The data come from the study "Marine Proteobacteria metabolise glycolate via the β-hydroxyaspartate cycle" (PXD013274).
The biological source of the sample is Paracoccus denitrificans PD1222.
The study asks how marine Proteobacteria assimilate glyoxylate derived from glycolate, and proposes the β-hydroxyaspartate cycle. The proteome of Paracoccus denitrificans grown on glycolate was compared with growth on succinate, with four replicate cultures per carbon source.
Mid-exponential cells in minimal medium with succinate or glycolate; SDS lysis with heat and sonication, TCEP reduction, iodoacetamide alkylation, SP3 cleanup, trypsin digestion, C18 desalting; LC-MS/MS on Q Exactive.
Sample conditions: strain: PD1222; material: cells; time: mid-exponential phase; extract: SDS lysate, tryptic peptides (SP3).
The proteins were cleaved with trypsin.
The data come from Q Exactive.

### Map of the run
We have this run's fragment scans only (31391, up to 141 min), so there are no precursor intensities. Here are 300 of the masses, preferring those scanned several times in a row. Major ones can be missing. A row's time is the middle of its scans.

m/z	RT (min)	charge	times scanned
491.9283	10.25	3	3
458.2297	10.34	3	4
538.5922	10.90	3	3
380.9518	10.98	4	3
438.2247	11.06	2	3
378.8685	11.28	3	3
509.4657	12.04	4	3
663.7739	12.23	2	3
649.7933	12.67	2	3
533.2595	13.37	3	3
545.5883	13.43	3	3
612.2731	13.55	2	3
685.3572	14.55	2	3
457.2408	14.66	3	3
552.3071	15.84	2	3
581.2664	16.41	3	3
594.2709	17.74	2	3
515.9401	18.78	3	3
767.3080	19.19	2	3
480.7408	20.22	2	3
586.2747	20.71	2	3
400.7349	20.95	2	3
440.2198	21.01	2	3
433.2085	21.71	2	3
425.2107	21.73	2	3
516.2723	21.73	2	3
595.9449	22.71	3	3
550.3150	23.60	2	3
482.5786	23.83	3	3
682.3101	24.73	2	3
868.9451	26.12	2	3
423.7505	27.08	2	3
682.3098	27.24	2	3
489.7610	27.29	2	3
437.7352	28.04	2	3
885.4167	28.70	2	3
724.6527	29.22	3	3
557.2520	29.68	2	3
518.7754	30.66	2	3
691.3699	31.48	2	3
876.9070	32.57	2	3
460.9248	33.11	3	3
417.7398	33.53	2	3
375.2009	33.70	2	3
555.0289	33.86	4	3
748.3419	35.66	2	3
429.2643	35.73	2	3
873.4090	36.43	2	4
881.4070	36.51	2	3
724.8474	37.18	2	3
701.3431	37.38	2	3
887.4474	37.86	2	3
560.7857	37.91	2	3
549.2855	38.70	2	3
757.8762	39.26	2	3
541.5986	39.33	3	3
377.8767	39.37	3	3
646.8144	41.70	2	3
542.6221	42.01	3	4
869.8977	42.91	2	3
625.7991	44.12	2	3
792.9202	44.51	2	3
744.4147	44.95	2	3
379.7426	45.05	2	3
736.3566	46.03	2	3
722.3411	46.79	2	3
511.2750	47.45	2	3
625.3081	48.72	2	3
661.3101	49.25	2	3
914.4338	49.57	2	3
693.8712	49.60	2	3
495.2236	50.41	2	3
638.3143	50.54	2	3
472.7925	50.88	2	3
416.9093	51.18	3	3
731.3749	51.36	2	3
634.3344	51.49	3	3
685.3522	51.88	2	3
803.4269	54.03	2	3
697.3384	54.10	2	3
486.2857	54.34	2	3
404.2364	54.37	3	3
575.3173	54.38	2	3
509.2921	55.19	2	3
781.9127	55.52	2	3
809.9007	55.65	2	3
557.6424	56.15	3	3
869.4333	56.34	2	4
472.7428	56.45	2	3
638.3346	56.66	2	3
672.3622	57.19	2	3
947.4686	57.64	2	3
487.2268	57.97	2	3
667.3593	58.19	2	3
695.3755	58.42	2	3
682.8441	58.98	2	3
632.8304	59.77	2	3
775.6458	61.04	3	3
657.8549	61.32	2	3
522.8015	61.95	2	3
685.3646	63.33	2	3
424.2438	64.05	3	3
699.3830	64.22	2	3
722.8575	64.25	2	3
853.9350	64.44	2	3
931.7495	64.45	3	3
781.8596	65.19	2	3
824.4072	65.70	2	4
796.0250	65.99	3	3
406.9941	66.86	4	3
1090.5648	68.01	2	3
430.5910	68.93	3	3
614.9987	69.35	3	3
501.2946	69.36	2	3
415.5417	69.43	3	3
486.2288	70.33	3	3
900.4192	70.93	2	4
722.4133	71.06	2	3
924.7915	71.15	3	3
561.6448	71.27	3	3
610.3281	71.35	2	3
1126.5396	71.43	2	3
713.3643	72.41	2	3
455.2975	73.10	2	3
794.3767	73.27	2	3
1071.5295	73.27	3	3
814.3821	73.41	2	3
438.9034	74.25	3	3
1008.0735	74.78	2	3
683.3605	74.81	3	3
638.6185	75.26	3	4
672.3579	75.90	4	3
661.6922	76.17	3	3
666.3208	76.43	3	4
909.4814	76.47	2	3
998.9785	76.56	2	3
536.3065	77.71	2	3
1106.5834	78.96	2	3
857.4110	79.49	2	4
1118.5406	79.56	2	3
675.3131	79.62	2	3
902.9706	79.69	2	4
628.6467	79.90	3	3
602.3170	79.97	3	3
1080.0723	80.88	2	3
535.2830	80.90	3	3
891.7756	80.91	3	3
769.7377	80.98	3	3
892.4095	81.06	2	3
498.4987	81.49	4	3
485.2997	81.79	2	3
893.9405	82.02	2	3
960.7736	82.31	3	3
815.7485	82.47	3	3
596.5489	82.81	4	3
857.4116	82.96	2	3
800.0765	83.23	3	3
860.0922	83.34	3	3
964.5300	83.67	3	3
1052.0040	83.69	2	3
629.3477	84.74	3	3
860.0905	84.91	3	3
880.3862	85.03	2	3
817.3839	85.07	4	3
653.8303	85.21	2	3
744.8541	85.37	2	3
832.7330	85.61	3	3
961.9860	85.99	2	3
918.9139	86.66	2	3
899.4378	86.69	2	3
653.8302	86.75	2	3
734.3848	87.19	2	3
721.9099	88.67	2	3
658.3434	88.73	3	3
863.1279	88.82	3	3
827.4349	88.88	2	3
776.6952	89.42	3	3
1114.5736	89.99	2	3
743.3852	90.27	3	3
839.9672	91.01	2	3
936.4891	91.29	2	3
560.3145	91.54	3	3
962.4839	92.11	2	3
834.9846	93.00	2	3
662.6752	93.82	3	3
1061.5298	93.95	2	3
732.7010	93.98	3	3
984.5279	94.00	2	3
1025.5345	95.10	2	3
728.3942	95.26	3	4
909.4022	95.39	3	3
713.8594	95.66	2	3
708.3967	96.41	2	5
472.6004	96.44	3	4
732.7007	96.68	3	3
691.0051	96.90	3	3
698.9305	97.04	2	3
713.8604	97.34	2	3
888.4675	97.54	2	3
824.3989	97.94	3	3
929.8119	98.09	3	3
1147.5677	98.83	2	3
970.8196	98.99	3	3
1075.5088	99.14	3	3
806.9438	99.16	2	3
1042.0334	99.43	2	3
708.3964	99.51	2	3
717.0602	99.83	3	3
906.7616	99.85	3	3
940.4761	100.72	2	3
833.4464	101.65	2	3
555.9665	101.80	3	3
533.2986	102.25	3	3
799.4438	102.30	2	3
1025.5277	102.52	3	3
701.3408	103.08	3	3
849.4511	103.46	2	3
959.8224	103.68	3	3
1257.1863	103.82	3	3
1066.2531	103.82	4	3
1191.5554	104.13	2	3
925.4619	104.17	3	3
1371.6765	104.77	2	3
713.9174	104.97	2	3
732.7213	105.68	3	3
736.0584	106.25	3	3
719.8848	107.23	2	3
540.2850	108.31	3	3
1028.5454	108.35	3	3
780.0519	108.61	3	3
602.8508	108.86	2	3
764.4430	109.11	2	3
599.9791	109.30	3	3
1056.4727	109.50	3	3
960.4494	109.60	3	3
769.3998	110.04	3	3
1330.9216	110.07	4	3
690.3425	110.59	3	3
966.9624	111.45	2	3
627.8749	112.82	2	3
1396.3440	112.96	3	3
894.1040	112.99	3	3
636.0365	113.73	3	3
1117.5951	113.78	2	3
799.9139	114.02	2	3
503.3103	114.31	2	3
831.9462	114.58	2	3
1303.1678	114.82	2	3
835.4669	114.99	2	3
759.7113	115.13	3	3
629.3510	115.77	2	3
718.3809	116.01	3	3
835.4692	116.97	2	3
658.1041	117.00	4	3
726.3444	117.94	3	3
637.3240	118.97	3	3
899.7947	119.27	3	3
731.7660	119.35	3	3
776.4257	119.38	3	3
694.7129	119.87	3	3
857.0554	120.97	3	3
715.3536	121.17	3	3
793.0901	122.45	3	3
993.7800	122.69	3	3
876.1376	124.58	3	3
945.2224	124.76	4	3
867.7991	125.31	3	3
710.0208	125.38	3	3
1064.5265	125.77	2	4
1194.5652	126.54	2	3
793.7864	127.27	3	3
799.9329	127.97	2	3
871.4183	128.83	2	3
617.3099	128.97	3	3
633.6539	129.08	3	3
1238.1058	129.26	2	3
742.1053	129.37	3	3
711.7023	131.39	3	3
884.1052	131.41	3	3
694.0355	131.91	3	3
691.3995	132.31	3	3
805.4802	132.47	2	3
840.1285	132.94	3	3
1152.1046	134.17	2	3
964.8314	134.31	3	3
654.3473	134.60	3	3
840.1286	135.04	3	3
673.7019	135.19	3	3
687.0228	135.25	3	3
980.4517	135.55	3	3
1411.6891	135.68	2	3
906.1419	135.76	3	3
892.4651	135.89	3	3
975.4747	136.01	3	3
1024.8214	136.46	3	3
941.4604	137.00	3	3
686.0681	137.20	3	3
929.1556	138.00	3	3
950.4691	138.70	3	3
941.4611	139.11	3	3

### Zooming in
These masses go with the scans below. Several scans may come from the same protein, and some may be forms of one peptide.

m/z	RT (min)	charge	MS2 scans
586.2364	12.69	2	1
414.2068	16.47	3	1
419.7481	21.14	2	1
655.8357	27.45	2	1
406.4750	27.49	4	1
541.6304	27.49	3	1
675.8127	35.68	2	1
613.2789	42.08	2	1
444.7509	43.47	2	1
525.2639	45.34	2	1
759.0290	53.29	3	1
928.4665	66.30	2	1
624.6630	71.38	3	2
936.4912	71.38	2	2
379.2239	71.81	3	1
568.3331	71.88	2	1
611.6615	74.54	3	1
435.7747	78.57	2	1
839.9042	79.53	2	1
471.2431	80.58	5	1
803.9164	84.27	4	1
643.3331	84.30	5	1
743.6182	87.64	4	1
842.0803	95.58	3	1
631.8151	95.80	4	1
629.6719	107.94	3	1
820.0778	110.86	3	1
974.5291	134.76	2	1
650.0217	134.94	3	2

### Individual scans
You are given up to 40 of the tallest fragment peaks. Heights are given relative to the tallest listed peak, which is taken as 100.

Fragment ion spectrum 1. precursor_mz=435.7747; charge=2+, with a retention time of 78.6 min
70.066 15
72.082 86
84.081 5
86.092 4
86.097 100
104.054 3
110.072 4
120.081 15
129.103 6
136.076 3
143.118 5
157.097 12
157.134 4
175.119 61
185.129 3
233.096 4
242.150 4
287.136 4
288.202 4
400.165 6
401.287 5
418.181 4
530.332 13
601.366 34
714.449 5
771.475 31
Ion assignments:
  175.119 y1
  288.202 y2
  401.287 y3
  530.332 y4
  601.366 y5
  714.449 y6
  771.475 y7
  157.097 b2
  129.103 a2
  157.134 LA-CO internal
  185.129 LA internal
  242.150 GLA internal
  72.082 Imm-V
  86.097 Imm-L/I
What it could be:
- VGLAELLR [0.99]

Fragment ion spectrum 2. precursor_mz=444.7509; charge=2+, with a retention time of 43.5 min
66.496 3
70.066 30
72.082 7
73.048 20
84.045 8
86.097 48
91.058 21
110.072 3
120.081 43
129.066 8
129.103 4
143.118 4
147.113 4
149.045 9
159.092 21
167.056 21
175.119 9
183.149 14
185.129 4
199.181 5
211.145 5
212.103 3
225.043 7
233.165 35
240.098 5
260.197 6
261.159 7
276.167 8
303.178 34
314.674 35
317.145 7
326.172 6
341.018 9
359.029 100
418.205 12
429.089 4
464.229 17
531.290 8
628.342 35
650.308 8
Ion assignments:
  175.119 y1
  303.178 y2
  418.205 y3
  531.290 y4
  628.342 y5
  314.674 y5²⁺
  261.159 b2
  233.165 a2
  183.149 LP-CO internal
  211.145 LP internal
  326.172 PID internal
  70.066 Imm-P
  84.045 Imm-Q-NH3
  86.097 Imm-L/I
  120.081 Imm-F
What it could be:
- FLPIDQR [0.98]

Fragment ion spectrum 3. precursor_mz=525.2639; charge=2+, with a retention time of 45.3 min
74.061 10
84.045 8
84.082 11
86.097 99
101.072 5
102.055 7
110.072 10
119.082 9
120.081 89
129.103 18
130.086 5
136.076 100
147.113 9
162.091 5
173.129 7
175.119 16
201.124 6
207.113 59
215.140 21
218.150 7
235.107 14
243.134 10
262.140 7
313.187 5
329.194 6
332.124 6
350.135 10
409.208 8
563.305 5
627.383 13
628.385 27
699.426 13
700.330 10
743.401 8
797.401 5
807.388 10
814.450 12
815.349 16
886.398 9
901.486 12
Ion assignments:
  147.113 y1
  218.150 y2
  807.388 y7
  243.134 b2
  129.103 y1-H2O
  130.086 y1-NH3
  201.124 y2-NH3
  215.140 a2
  84.045 Imm-E-H2O
  84.082 Imm-K-NH3
  86.097 Imm-L/I
  102.055 Imm-E
What it could be:
- IEDVM(ox)LDAK [0.90]
Probable second peptide in the scan: YADGSFFDK (2+), giving b2 235.107, y2 262.140, b3 350.135, y3 409.208, y6 700.330, y8 886.398

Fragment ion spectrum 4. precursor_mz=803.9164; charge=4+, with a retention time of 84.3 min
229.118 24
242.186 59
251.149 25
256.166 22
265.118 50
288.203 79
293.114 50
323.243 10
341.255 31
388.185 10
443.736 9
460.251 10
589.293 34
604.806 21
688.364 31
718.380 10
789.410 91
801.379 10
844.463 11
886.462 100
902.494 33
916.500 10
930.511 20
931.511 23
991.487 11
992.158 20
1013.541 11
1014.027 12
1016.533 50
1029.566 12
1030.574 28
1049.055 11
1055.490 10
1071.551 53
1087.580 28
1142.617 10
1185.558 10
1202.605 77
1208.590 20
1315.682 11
Ion assignments:
  288.203 y2
  718.380 y6
  789.410 y7
  886.462 y8
  443.736 y8²⁺
  1071.551 y10
  1208.590 y11
  604.806 y11²⁺
  916.500 y16²⁺
  1013.541 y18²⁺
  1049.055 y19²⁺
  242.186 b2
  341.255 b3
  323.243 b3-H2O
  229.118 VE internal
  251.149 LH internal
What it could be:
- IKVETEDDSVAGHFLHLLHGQPATEAEIR [0.90]

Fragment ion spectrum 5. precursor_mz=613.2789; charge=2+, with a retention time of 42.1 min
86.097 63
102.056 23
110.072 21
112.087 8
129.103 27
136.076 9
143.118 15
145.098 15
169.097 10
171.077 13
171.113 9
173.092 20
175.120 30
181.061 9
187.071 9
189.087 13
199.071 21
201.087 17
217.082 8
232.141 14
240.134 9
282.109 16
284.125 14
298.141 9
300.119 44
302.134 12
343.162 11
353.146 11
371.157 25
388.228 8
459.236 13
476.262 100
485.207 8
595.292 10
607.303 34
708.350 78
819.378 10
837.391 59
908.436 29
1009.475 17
Ion assignments:
  175.120 y1
  232.141 y2
  476.262 y4
  607.303 y5
  708.350 y6
  837.391 y7
  908.436 y8
  1009.475 y9
  217.082 b2
  459.236 y4-NH3
  819.378 y7-H2O
  199.071 b2-H2O
  300.119 b3-H2O
  371.157 b4-H2O
  102.056 a1
  189.087 a2
  145.098 TA-CO internal
  173.092 TA internal
  201.087 AE internal
  284.125 TAE-H2O internal
  302.134 TAE internal
  112.087 Imm-R-NH3
What it could be:
- ESTAETMPFGR [0.99]

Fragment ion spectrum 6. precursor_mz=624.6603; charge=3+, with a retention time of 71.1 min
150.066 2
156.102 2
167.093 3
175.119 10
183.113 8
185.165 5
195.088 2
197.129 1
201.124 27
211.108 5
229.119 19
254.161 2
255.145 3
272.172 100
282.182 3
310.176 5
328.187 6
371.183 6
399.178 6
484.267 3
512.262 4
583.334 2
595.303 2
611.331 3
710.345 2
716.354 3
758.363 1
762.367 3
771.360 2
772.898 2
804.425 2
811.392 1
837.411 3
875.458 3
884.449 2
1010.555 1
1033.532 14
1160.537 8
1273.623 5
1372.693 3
Ion assignments:
  175.119 y1
  272.172 y2
  837.411 y7
  1033.532 y9
  716.354 y13²⁺
  772.898 y14²⁺
  229.119 b2
  328.187 b3
  254.161 y2-H2O
  255.145 y2-NH3
  211.108 b2-H2O
  310.176 b3-H2O
  201.124 a2
  167.093 GH-CO internal
  195.088 GH internal
  197.129 PV internal
  399.178 GFGH internal
What it could be:
- EVVIGFGHPVYTVSDPR [0.90]
Probable second peptide in the scan: QRDEIELIASENIVSR (3+), giving b6 771.360, y7 804.425, y8 875.458, b7 884.449

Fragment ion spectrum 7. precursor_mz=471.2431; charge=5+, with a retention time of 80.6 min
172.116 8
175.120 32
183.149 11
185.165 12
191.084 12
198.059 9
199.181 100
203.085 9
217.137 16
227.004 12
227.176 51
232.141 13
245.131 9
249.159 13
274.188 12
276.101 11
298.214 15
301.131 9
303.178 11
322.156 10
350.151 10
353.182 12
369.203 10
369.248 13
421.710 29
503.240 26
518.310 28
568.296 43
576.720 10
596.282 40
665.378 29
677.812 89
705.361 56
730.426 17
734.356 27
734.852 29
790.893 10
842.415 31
Ion assignments:
  175.120 y1
  232.141 y2
  369.203 y3
  568.296 y5
  705.361 y6
  353.182 y6²⁺
  842.415 y7
  421.710 y7²⁺
  503.240 y8²⁺
  596.282 y9²⁺
  677.812 y10²⁺
  734.356 y11²⁺
  790.893 y12²⁺
  227.176 b2
  298.214 b3
  369.248 b4
  199.181 a2
  217.137 ML-CO internal
  245.131 ML internal
  276.101 GSM internal
  301.131 YH internal
  322.156 YW-CO internal
  350.151 YW internal
  734.852 y11²⁺ isotope
What it could be:
- LIAAQGSMLLYWYHHAQHGR [0.99]

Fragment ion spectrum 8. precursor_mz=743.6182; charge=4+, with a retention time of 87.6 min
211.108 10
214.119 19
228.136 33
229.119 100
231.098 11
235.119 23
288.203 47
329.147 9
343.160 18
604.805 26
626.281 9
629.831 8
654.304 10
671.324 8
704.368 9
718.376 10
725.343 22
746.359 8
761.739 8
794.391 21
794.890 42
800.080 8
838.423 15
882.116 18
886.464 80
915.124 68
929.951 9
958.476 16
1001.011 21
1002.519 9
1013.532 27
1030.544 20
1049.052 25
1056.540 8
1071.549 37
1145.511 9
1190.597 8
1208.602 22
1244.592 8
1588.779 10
Compared with scan 4, this peptide measures about 241.19 Da lighter. Shared peaks include that scan's y2, y6, y8, y10, y11, y11²⁺, y18²⁺ and y19²⁺.
Ion assignments:
  288.203 y2
  718.376 y6
  886.464 y8
  1071.549 y10
  1208.602 y11
  604.805 y11²⁺
  1013.532 y18²⁺
  1049.052 y19²⁺
  761.739 y21³⁺
  800.080 y22³⁺
  838.423 y23³⁺
  915.124 y25³⁺
  229.119 b2
  1190.597 y11-H2O
  211.108 b2-H2O
  228.136 VAG internal
  231.098 ET internal
What it could be:
- VETEDDSVAGHFLHLLHGQPATEAEIR [0.90]

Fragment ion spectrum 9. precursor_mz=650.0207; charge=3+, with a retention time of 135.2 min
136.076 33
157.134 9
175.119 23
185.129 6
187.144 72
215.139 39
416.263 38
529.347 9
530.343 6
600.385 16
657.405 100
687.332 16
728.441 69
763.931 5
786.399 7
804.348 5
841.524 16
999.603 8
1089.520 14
Ion assignments:
  175.119 y1
  416.263 y4
  529.347 y5
  600.385 y6
  657.405 y7
  728.441 y8
  841.524 y9
  999.603 y11
  215.139 b2
  687.332 b8
  786.399 b9
  1089.520 b12-H2O
  187.144 a2
  157.134 IA-CO internal
  185.129 IA internal
  136.076 Imm-Y
What it could be:
- TIAGTGADVYSAIAGAIGALR [0.99]

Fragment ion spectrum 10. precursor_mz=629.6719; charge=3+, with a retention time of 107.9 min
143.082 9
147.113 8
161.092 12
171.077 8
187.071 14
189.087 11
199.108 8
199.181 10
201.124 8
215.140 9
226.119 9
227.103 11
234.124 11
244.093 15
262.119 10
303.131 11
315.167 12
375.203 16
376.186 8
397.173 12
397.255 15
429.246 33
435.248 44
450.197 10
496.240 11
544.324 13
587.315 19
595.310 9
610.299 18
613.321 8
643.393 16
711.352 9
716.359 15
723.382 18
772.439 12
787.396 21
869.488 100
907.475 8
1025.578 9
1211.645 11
Ion assignments:
  147.113 y1
  397.255 y3
  544.324 y4
  643.393 y5
  772.439 y6
  869.488 y7
  435.248 y7²⁺
  1025.578 y9
  1211.645 y11
  189.087 b2
  303.131 b3
  450.197 b4
  171.077 b2-H2O
  716.359 b7-NH3
  161.092 a2
  187.071 GE internal
  199.108 PE-CO internal
  227.103 PE internal
  234.124 NF-CO internal
  244.093 GEG internal
  262.119 NF internal
  375.203 NFL internal
  376.186 EVF internal
  610.299 PEVFH internal
  723.382 PEVFHL internal
What it could be:
- STNFLLGEGVPEVFHLK [0.99]
Probable second peptide in the scan: ELGDVVLFDIAEGTPQGK (3+), giving y4 429.246, y6 587.315, b6 613.321, y8 787.396

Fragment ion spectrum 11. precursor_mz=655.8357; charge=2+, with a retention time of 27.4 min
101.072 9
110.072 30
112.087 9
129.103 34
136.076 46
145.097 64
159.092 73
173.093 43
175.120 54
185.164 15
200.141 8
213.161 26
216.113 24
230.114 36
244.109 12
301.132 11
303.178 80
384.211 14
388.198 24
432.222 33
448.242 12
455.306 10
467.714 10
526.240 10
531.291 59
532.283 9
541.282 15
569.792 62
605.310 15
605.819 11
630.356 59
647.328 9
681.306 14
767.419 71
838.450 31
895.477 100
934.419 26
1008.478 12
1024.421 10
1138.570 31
Ion assignments:
  175.120 y1
  303.178 y2
  432.222 y3
  531.291 y4
  630.356 y5
  767.419 y6
  384.211 y6²⁺
  838.450 y7
  895.477 y8
  448.242 y8²⁺
  541.282 y9²⁺
  1138.570 y10
  569.792 y10²⁺
  605.310 y11²⁺
  173.093 b2
  230.114 b3
  681.306 b7
  532.283 y9-H2O²⁺
  526.240 b6-H2O
  145.097 a2
  647.328 prec-NH3²⁺
  216.113 GW-CO internal
  244.109 GW internal
  301.132 GWG internal
  101.072 Imm-Q
  110.072 Imm-H
  112.087 Imm-R-NH3
  159.092 Imm-W
What it could be:
- TAGWGAHVVEQR [0.99]

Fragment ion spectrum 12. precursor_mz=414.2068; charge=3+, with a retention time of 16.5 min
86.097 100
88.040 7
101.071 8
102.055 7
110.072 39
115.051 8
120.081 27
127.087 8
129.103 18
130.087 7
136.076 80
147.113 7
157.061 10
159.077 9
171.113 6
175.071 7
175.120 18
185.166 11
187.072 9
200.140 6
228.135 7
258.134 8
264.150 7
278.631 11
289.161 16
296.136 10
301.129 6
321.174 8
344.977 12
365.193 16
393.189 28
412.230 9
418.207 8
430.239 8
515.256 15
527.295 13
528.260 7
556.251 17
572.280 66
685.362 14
Ion assignments:
  175.120 y1
  289.161 y2
  418.207 y3
  515.256 y4
  258.134 y4²⁺
  572.280 y5
  685.362 y6
  393.189 b4
  556.251 b5
  278.631 b5²⁺
  228.135 a3
  365.193 a4
  528.260 a5
  159.077 SA internal
  171.113 IG internal
  296.136 SAH internal
  301.129 HY internal
  86.097 Imm-L/I
  102.055 Imm-E
  110.072 Imm-H
  136.076 Imm-Y
What it could be:
- PSAHYIGPENR [0.99]

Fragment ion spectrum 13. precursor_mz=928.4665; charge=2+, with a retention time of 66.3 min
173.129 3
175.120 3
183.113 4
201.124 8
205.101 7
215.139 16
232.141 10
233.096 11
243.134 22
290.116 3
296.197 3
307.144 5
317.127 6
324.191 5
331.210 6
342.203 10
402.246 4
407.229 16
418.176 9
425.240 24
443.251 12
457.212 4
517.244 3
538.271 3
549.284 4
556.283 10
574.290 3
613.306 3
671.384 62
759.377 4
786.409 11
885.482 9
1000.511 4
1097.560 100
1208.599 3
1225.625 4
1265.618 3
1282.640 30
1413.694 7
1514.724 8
Ion assignments:
  175.120 y1
  232.141 y2
  331.210 y3
  402.246 y4
  671.384 y7
  786.409 y8
  885.482 y9
  1000.511 y10
  1097.560 y11
  549.284 y11²⁺
  1225.625 y12
  613.306 y12²⁺
  1282.640 y13
  1413.694 y14
  1514.724 y15
  243.134 b2
  342.203 b3
  443.251 b4
  574.290 b5
  759.377 b7
  1208.599 y12-NH3
  1265.618 y13-NH3
  324.191 b3-H2O
  425.240 b4-H2O
  556.283 b5-H2O
  215.139 a2
  173.129 VT-CO internal
  183.113 VT-H2O internal
  201.124 VT internal
  205.101 TM-CO internal
  233.096 TM internal
  290.116 TMG internal
  317.127 MGQ internal
  418.176 TMGQ internal
What it could be:
- EIVTMGQPDVDPTAAVGR [0.99]

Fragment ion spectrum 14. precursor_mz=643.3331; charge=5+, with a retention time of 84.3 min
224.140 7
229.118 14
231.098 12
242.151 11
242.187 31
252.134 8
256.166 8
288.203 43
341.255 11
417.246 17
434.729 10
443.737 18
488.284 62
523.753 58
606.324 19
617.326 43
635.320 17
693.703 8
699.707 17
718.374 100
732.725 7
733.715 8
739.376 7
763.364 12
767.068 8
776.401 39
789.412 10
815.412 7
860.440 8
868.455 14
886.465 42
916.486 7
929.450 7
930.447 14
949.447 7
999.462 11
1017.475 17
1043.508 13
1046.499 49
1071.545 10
Same neutral mass as scan 4, at another charge and at about the same time. Shared peaks include scan 4's b2, b3, y2, y6, y7, y8, y8²⁺ and y10.
Ion assignments:
  288.203 y2
  417.246 y3
  488.284 y4
  617.326 y5
  718.374 y6
  789.412 y7
  886.465 y8
  443.737 y8²⁺
  1071.545 y10
  699.707 y19³⁺
  732.725 y20³⁺
  242.187 b2
  341.255 b3
  815.412 b7
  930.447 b8
  1017.475 b9
  733.715 b20³⁺
  776.401 b21³⁺
  868.455 y8-H2O
  434.729 y8-H2O²⁺
  999.462 b9-H2O
  229.118 VE internal
  231.098 ET internal
What it could be:
- IKVETEDDSVAGHFLHLLHGQPATEAEIR [0.99]

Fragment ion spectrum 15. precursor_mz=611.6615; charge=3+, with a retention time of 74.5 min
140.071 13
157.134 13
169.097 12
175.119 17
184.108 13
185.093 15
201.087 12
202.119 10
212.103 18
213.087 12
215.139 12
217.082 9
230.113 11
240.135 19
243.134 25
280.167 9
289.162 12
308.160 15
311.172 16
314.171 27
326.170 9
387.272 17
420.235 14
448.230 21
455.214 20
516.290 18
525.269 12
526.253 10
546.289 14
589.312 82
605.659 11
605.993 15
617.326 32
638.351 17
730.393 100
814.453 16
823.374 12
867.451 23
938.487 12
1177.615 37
Ion assignments:
  175.119 y1
  387.272 y3
  730.393 y6
  867.451 y7
  938.487 y8
  1177.615 y11
  589.312 y11²⁺
  230.113 b2
  212.103 b2-H2O
  213.087 b2-NH3
  326.170 b3-NH3
  455.214 b4-NH3
  525.269 b5-H2O
  526.253 b5-NH3
  638.351 b6-H2O
  202.119 a2
  605.659 prec-H2O³⁺
  169.097 PA internal
  201.087 EA internal
  215.139 TL internal
  240.135 PAA internal
  243.134 LE internal
  311.172 PAAA internal
  314.171 LEA internal
  448.230 PAAAH internal
  605.993 prec-H2O³⁺ isotope
What it could be:
- QTLEAIPAAAHPMDVLR [0.90]

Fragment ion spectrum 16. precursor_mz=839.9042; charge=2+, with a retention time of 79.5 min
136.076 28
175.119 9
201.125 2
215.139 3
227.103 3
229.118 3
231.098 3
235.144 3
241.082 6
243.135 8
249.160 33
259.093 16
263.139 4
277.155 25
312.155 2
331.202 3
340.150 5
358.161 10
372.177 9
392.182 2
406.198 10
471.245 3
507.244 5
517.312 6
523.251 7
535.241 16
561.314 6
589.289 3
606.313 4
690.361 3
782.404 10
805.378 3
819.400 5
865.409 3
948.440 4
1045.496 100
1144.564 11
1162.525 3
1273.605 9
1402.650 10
Ion assignments:
  175.119 y1
  561.314 y4
  690.361 y5
  819.400 y6
  948.440 y7
  1045.496 y8
  523.251 y8²⁺
  1144.564 y9
  1273.605 y10
  1402.650 y11
  277.155 b2
  406.198 b3
  535.241 b4
  249.160 a2
  507.244 a4
  201.125 SL internal
  215.139 LE-CO internal
  227.103 PE internal
  229.118 EV internal
  231.098 EE-CO internal
  241.082 EE-H2O internal
  243.135 LE internal
  259.093 EE internal
  340.150 EEV-H2O internal
  358.161 EEV internal
  372.177 LEE internal
  471.245 LEEV internal
  136.076 Imm-Y
What it could be:
- YLEEVPEEESLWR [0.99]

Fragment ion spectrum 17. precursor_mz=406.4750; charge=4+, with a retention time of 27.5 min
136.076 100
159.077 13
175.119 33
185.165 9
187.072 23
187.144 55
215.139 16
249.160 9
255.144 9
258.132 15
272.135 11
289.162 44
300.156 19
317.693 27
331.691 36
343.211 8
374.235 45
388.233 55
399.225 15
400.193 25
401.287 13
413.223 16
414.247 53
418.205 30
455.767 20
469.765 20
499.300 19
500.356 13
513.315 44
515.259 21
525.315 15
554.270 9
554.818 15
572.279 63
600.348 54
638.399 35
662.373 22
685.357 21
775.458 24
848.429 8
Relative to scan 12, the neutral mass is about 382.27 Da heavier. Shared peaks include scan 12's y1, y2, y3, y4, y4²⁺, y5 and y6. Shifted by that mass, divided by the ion's charge: scan 12's b4 to 775.458 (b7 here), b5²⁺ to 469.765 (b8²⁺ here).
Ion assignments:
  175.119 y1
  289.162 y2
  418.205 y3
  515.259 y4
  258.132 y4²⁺
  572.279 y5
  685.357 y6
  848.429 y7
  638.399 b6
  775.458 b7
  388.233 b7²⁺
  469.765 b8²⁺
  554.818 b10²⁺
  272.135 y2-NH3
  400.193 y3-H2O
  554.270 y5-H2O
  159.077 SA internal
  136.076 Imm-Y
What it could be:
- IIRPSAHYIGPENR [0.99]
Probable second peptide in the scan: DALVAAPR (2+), giving b2 187.072, b3 300.156, y3 343.211, b4 399.225, y4 414.247, y5 513.315

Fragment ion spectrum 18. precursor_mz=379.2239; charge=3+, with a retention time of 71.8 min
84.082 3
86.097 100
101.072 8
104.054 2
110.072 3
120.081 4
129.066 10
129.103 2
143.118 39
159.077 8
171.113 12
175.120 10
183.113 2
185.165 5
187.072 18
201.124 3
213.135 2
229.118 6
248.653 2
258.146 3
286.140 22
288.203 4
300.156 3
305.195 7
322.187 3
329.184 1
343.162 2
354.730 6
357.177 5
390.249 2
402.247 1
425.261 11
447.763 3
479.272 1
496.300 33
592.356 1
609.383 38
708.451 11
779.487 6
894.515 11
Ion assignments:
  175.120 y1
  288.203 y2
  425.261 y3
  213.135 y3²⁺
  496.300 y4
  248.653 y4²⁺
  609.383 y5
  305.195 y5²⁺
  708.451 y6
  354.730 y6²⁺
  779.487 y7
  390.249 y7²⁺
  894.515 y8
  447.763 y8²⁺
  129.066 b2
  357.177 b4
  479.272 y4-NH3
  592.356 y5-NH3
  101.072 a2
  329.184 a4
  143.118 GI-CO internal
  159.077 DA-CO internal
  171.113 GI internal
  187.072 DA internal
  201.124 ID-CO internal
  229.118 ID internal
  286.140 GID internal
  300.156 IDA internal
  322.187 LAH internal
  86.097 Imm-L/I
  110.072 Imm-H
What it could be:
- AGIDAVLAHIR [0.99]

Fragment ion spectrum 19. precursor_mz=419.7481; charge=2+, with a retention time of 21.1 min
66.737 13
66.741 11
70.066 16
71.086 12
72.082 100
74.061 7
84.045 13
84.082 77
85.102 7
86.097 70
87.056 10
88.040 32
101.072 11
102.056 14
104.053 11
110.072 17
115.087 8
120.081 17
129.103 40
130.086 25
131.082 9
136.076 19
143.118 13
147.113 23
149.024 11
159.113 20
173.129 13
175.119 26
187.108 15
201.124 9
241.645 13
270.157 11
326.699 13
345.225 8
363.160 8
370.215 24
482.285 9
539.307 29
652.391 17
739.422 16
Ion assignments:
  175.119 y1
  345.225 y3
  482.285 y4
  241.645 y4²⁺
  539.307 y5
  270.157 y5²⁺
  652.391 y6
  326.699 y6²⁺
  739.422 y7
  370.215 y7²⁺
  187.108 b2
  159.113 a2
  173.129 SL-CO internal
  201.124 SL internal
  72.082 Imm-V
  86.097 Imm-L/I
  110.072 Imm-H
What it could be:
- VSLGHGLR [0.99]

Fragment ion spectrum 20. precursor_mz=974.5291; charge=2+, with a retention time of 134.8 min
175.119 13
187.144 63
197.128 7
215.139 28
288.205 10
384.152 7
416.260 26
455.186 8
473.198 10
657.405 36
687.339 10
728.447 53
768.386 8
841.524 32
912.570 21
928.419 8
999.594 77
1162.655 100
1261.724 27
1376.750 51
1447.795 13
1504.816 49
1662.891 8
Same neutral mass as scan 9, at another charge and at about the same time. Recurring here: scan 9's b2, b8, y1, y4, y7, y8, y9 and y11.
Ion assignments:
  175.119 y1
  288.205 y2
  416.260 y4
  657.405 y7
  728.447 y8
  841.524 y9
  912.570 y10
  999.594 y11
  1162.655 y12
  1261.724 y13
  1376.750 y14
  1447.795 y15
  1504.816 y16
  1662.891 y18
  215.139 b2
  687.339 b8
  197.128 b2-H2O
  768.386 b9-H2O
  187.144 a2
What it could be:
- TIAGTGADVYSAIAGAIGALR [0.99]

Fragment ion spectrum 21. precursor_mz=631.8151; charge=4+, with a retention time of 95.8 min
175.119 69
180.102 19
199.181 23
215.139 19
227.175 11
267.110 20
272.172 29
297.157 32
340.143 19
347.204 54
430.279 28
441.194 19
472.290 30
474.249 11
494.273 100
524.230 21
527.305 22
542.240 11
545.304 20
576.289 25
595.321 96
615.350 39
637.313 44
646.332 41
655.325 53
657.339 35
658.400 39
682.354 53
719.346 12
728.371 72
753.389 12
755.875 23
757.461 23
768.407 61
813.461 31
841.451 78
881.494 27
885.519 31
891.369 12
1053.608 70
Ion assignments:
  175.119 y1
  347.204 y3
  494.273 y4
  595.321 y5
  682.354 y6
  753.389 y7
  340.143 b3
  441.194 b4
  542.240 b5
  655.325 b6
  768.407 b7
  881.494 b8
  755.875 b13²⁺
  524.230 b5-H2O
  637.313 b6-H2O
  199.181 LI-CO internal
  215.139 TL internal
  227.175 LI internal
  267.110 EH internal
What it could be:
- AMHTTLILYAEHEFNASTFTAR [0.99]
Probable second peptide in the scan: RGDSALGALPAQVLDGVVR (3+), giving y4 430.279, y5 545.304, b8 728.371, y7 757.461, b9 841.451, y8 885.519, y10 1053.608

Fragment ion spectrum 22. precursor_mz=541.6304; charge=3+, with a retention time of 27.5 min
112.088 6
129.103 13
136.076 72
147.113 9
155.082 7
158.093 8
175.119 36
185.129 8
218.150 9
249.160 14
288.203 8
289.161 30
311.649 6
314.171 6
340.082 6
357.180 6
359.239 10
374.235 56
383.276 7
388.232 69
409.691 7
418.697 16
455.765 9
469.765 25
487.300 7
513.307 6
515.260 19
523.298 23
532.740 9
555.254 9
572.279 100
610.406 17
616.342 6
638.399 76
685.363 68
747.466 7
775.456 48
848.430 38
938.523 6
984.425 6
Same neutral mass as scan 17, in a different charge state and at about the same time. Recurring here: scan 17's b7²⁺, b8²⁺, y1, y2, y4, y5, y6 and y7.
Ion assignments:
  175.119 y1
  289.161 y2
  515.260 y4
  572.279 y5
  685.363 y6
  848.430 y7
  383.276 b3
  638.399 b6
  775.456 b7
  388.232 b7²⁺
  938.523 b8
  469.765 b8²⁺
  158.093 y1-NH3
  555.254 y5-NH3
  610.406 a6
  747.466 a7
  155.082 GP internal
  112.088 Imm-R-NH3
  136.076 Imm-Y
What it could be:
- IIRPSAHYIGPENR [0.99]

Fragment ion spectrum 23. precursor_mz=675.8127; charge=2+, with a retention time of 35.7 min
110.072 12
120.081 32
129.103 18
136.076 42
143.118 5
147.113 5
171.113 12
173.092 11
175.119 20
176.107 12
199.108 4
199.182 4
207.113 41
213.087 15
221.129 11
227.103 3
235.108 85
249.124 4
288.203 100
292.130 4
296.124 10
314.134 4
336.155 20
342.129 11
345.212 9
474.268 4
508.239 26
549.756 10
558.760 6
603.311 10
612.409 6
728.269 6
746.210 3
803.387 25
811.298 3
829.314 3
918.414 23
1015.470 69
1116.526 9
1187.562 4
Ion assignments:
  175.119 y1
  288.203 y2
  474.268 y4
  603.311 y5
  803.387 y7
  918.414 y8
  1015.470 y9
  508.239 y9²⁺
  1116.526 y10
  558.760 y10²⁺
  1187.562 y11
  235.108 b2
  336.155 b3
  549.756 y10-H2O²⁺
  207.113 a2
  171.113 TP-CO internal
  173.092 AT internal
  199.108 TP internal
  213.087 PD internal
  296.124 TPD-H2O internal
  314.134 TPD internal
  342.129 PDE internal
  136.076 Imm-Y
What it could be:
- YATPDEAEADIR [0.99]

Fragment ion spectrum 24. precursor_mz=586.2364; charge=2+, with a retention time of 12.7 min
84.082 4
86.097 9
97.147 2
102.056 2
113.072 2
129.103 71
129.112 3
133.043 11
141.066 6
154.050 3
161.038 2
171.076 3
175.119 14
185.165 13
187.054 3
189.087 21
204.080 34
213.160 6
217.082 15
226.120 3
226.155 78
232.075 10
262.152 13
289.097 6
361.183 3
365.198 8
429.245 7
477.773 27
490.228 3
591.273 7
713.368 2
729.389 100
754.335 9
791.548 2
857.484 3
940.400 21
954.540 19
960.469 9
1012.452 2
Ion assignments:
  175.119 y1
  361.183 y3
  490.228 y4
  591.273 y5
  754.335 y6
  940.400 y8
  232.075 b2
  289.097 b3
  133.043 a1
  204.080 a2
  102.056 Imm-E
  129.112 Imm-R
What it could be:
- C(cam)AGEYTEADR [0.99]

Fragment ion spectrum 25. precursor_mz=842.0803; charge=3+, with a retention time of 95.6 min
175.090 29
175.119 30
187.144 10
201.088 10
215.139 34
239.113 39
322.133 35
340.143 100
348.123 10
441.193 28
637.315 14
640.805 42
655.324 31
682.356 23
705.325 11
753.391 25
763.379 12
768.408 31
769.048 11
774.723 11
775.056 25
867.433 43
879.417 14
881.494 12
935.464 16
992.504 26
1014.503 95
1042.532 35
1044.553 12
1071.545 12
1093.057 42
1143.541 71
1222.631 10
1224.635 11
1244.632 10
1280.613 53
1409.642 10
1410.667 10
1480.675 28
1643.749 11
The same neutral mass as scan 21, in a different charge state and at about the same time. Shared peaks include that scan's b3, b4, b6, b7, b8, y1, y6 and y7.
Ion assignments:
  175.119 y1
  682.356 y6
  753.391 y7
  867.433 y8
  1014.503 y9
  1143.541 y10
  1280.613 y11
  640.805 y11²⁺
  1409.642 y12
  705.325 y12²⁺
  1480.675 y13
  1643.749 y14
  935.464 y16²⁺
  1042.532 y18²⁺
  1093.057 y19²⁺
  774.723 y20³⁺
  340.143 b3
  441.193 b4
  655.324 b6
  768.408 b7
  881.494 b8
  1044.553 b9
  1244.632 b11
  322.133 b3-H2O
  637.315 b6-H2O
  175.090 a2
  187.144 TL-CO internal
  201.088 AE internal
  215.139 TL internal
  239.113 HT internal
  775.056 y20³⁺ isotope
What it could be:
- AMHTTLILYAEHEFNASTFTAR [0.99]

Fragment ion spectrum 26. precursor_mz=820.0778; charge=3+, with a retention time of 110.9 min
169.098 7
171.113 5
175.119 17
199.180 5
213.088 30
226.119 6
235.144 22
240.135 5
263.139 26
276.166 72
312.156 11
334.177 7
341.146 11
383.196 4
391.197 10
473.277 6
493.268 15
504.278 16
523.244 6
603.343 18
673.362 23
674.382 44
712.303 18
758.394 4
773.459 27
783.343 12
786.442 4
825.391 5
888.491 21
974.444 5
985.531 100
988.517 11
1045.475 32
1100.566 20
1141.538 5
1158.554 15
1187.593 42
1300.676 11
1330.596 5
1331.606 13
Ion assignments:
  175.119 y1
  276.166 y2
  391.197 y3
  504.278 y4
  603.343 y5
  674.382 y6
  773.459 y7
  888.491 y8
  985.531 y9
  493.268 y9²⁺
  1100.566 y10
  1187.593 y11
  1300.676 y12
  263.139 b2
  334.177 b3
  974.444 b8
  1045.475 b9
  1158.554 b10
  1141.538 b10-NH3
  235.144 a2
  169.098 AP internal
  171.113 VA internal
  213.088 DP internal
  226.119 PQ internal
  312.156 PDV internal
  341.146 PQD internal
  383.196 PDVA internal
  712.303 PQDWNA internal
What it could be:
- YVAPQDWNALISDPDVAVIDTR [0.99]

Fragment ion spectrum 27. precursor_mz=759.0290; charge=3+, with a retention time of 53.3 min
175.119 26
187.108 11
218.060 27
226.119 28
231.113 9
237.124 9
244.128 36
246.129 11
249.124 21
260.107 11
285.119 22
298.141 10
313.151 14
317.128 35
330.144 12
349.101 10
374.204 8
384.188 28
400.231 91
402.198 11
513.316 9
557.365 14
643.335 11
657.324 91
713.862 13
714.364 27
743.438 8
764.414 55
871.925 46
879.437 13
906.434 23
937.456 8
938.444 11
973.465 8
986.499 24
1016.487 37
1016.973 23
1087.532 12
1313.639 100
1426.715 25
Ion assignments:
  175.119 y1
  400.231 y4
  513.316 y5
  764.414 y7
  879.437 y8
  1016.487 y9
  1087.532 y10
  1313.639 y12
  657.324 y12²⁺
  1426.715 y13
  713.862 y13²⁺
  871.925 y16²⁺
  937.456 y17²⁺
  244.128 b3
  402.198 b5
  938.444 b18²⁺
  374.204 y7-NH3²⁺
  226.119 b3-H2O
  313.151 b4-H2O
  384.188 b5-H2O
  187.108 VS internal
  218.060 GC(cam) internal
  260.107 C(cam)V internal
  298.141 PEA internal
  317.128 GC(cam)V internal
  349.101 MGC(cam) internal
What it could be:
- SGVSAMGC(cam)VLPEAHDHNIPGAR [0.99]

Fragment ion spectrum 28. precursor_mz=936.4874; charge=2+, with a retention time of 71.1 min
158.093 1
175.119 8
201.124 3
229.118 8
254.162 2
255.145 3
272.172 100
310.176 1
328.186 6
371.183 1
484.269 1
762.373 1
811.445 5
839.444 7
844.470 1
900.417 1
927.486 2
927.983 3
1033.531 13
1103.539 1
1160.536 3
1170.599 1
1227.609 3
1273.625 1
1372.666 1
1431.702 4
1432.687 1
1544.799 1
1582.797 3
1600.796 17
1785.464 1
Same neutral mass as scan 6, in a different charge state and at about the same time. Recurring here: scan 6's b2, b3, y1, y2 and y9.
Ion assignments:
  175.119 y1
  272.172 y2
  1033.531 y9
  1170.599 y10
  1227.609 y11
  1431.702 y13
  1544.799 y14
  229.118 b2
  328.186 b3
  839.444 b8
  1600.796 b15
  158.093 y1-NH3
  254.162 y2-H2O
  255.145 y2-NH3
  310.176 b3-H2O
  1582.797 b15-H2O
  201.124 a2
  811.445 a8
  927.486 prec-H2O²⁺
  927.983 prec-NH3²⁺
What it could be:
- EVVIGFGHPVYTVSDPR [0.99]

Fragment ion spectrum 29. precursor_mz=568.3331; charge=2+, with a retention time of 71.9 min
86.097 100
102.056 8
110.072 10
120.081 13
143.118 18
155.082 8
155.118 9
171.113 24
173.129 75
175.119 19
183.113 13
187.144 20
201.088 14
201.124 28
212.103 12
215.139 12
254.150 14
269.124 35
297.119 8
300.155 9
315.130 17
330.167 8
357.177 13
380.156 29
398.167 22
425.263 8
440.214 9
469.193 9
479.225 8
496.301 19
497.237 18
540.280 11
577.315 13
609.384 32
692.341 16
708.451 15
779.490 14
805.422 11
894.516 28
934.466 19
Same neutral mass as scan 18, at another charge and at about the same time. Recurring here: scan 18's b4, y1, y3, y4, y5, y6, y7 and y8.
Ion assignments:
  175.119 y1
  425.263 y3
  496.301 y4
  609.384 y5
  708.451 y6
  779.490 y7
  894.516 y8
  357.177 b4
  300.155 IDA internal
  86.097 Imm-L/I
  110.072 Imm-H
What it could be:
- AGIDAVLAHIR [0.99]
Probable second peptide in the scan: SIELDAMSLR (2+), giving b2 201.124, b3 330.167, y5 577.315, y6 692.341, y7 805.422, y8 934.466

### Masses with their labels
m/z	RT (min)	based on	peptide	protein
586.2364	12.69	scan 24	C(cam)AGEYTEADR	trhO
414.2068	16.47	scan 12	PSAHYIGPENR	Citrate synthase (A1B1Q7)
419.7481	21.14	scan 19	VSLGHGLR	trhO
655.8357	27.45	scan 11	TAGWGAHVVEQR	Citrate synthase (A1B1Q7)
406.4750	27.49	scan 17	IIRPSAHYIGPENR	Citrate synthase (A1B1Q7)
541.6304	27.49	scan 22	IIRPSAHYIGPENR	Citrate synthase (A1B1Q7)
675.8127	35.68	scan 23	YATPDEAEADIR	Citrate synthase (A1B1Q7)
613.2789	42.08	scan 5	ESTAETMPFGR	trhO
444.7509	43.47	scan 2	FLPIDQR	Citrate synthase (A1B1Q7)
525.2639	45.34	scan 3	IEDVM(ox)LDAK	Citrate synthase (A1B1Q7)
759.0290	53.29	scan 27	SGVSAMGC(cam)VLPEAHDHNIPGAR	Citrate synthase (A1B1Q7)
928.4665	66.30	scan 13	EIVTMGQPDVDPTAAVGR	trhO
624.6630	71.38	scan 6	EVVIGFGHPVYTVSDPR	Citrate synthase (A1B1Q7)
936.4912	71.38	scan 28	EVVIGFGHPVYTVSDPR	Citrate synthase (A1B1Q7)
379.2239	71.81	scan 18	AGIDAVLAHIR	trhO
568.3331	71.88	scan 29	AGIDAVLAHIR	trhO
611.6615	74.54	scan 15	QTLEAIPAAAHPMDVLR	Citrate synthase (A1B1Q7)
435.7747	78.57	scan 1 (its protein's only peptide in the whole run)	VGLAELLR	deoA (rests on one peptide)
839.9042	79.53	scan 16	YLEEVPEEESLWR	trhO
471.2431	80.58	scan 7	LIAAQGSMLLYWYHHAQHGR	Citrate synthase (A1B1Q7)
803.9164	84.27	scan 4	IKVETEDDSVAGHFLHLLHGQPATEAEIR	Citrate synthase (A1B1Q7)
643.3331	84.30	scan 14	IKVETEDDSVAGHFLHLLHGQPATEAEIR	Citrate synthase (A1B1Q7)
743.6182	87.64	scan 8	VETEDDSVAGHFLHLLHGQPATEAEIR	Citrate synthase (A1B1Q7)
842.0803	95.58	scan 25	AMHTTLILYAEHEFNASTFTAR	Citrate synthase (A1B1Q7)
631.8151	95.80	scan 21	AMHTTLILYAEHEFNASTFTAR	Citrate synthase (A1B1Q7)
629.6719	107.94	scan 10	STNFLLGEGVPEVFHLK	trhO
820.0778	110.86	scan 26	YVAPQDWNALISDPDVAVIDTR	trhO
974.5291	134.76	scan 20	TIAGTGADVYSAIAGAIGALR	Citrate synthase (A1B1Q7)
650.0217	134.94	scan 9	TIAGTGADVYSAIAGAIGALR	Citrate synthase (A1B1Q7)

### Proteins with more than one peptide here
- Scans 2, 3, 4, 6, 7, 8, 9, 11, 12, 14, 15, 17, 20, 21, 22, 23, 25, 27 and 28: 14 peptides of Citrate synthase (Pden_1347, A1B1Q7). These scans cover residues 87-125, 131-150, 152-223, 241-252, 259-275, 302-310, 343-354, 359-372 and 374-380 of its 389 residues.
- Scans 5, 10, 13, 16, 18, 19, 24, 26 and 29: 8 peptides of tRNA uridine(34) hydroxylase (trhO, A1B0B8). These scans cover residues 67-77, 89-99, 107-146, 199-215, 221-233, 243-250 and 283-292 of its 322 residues.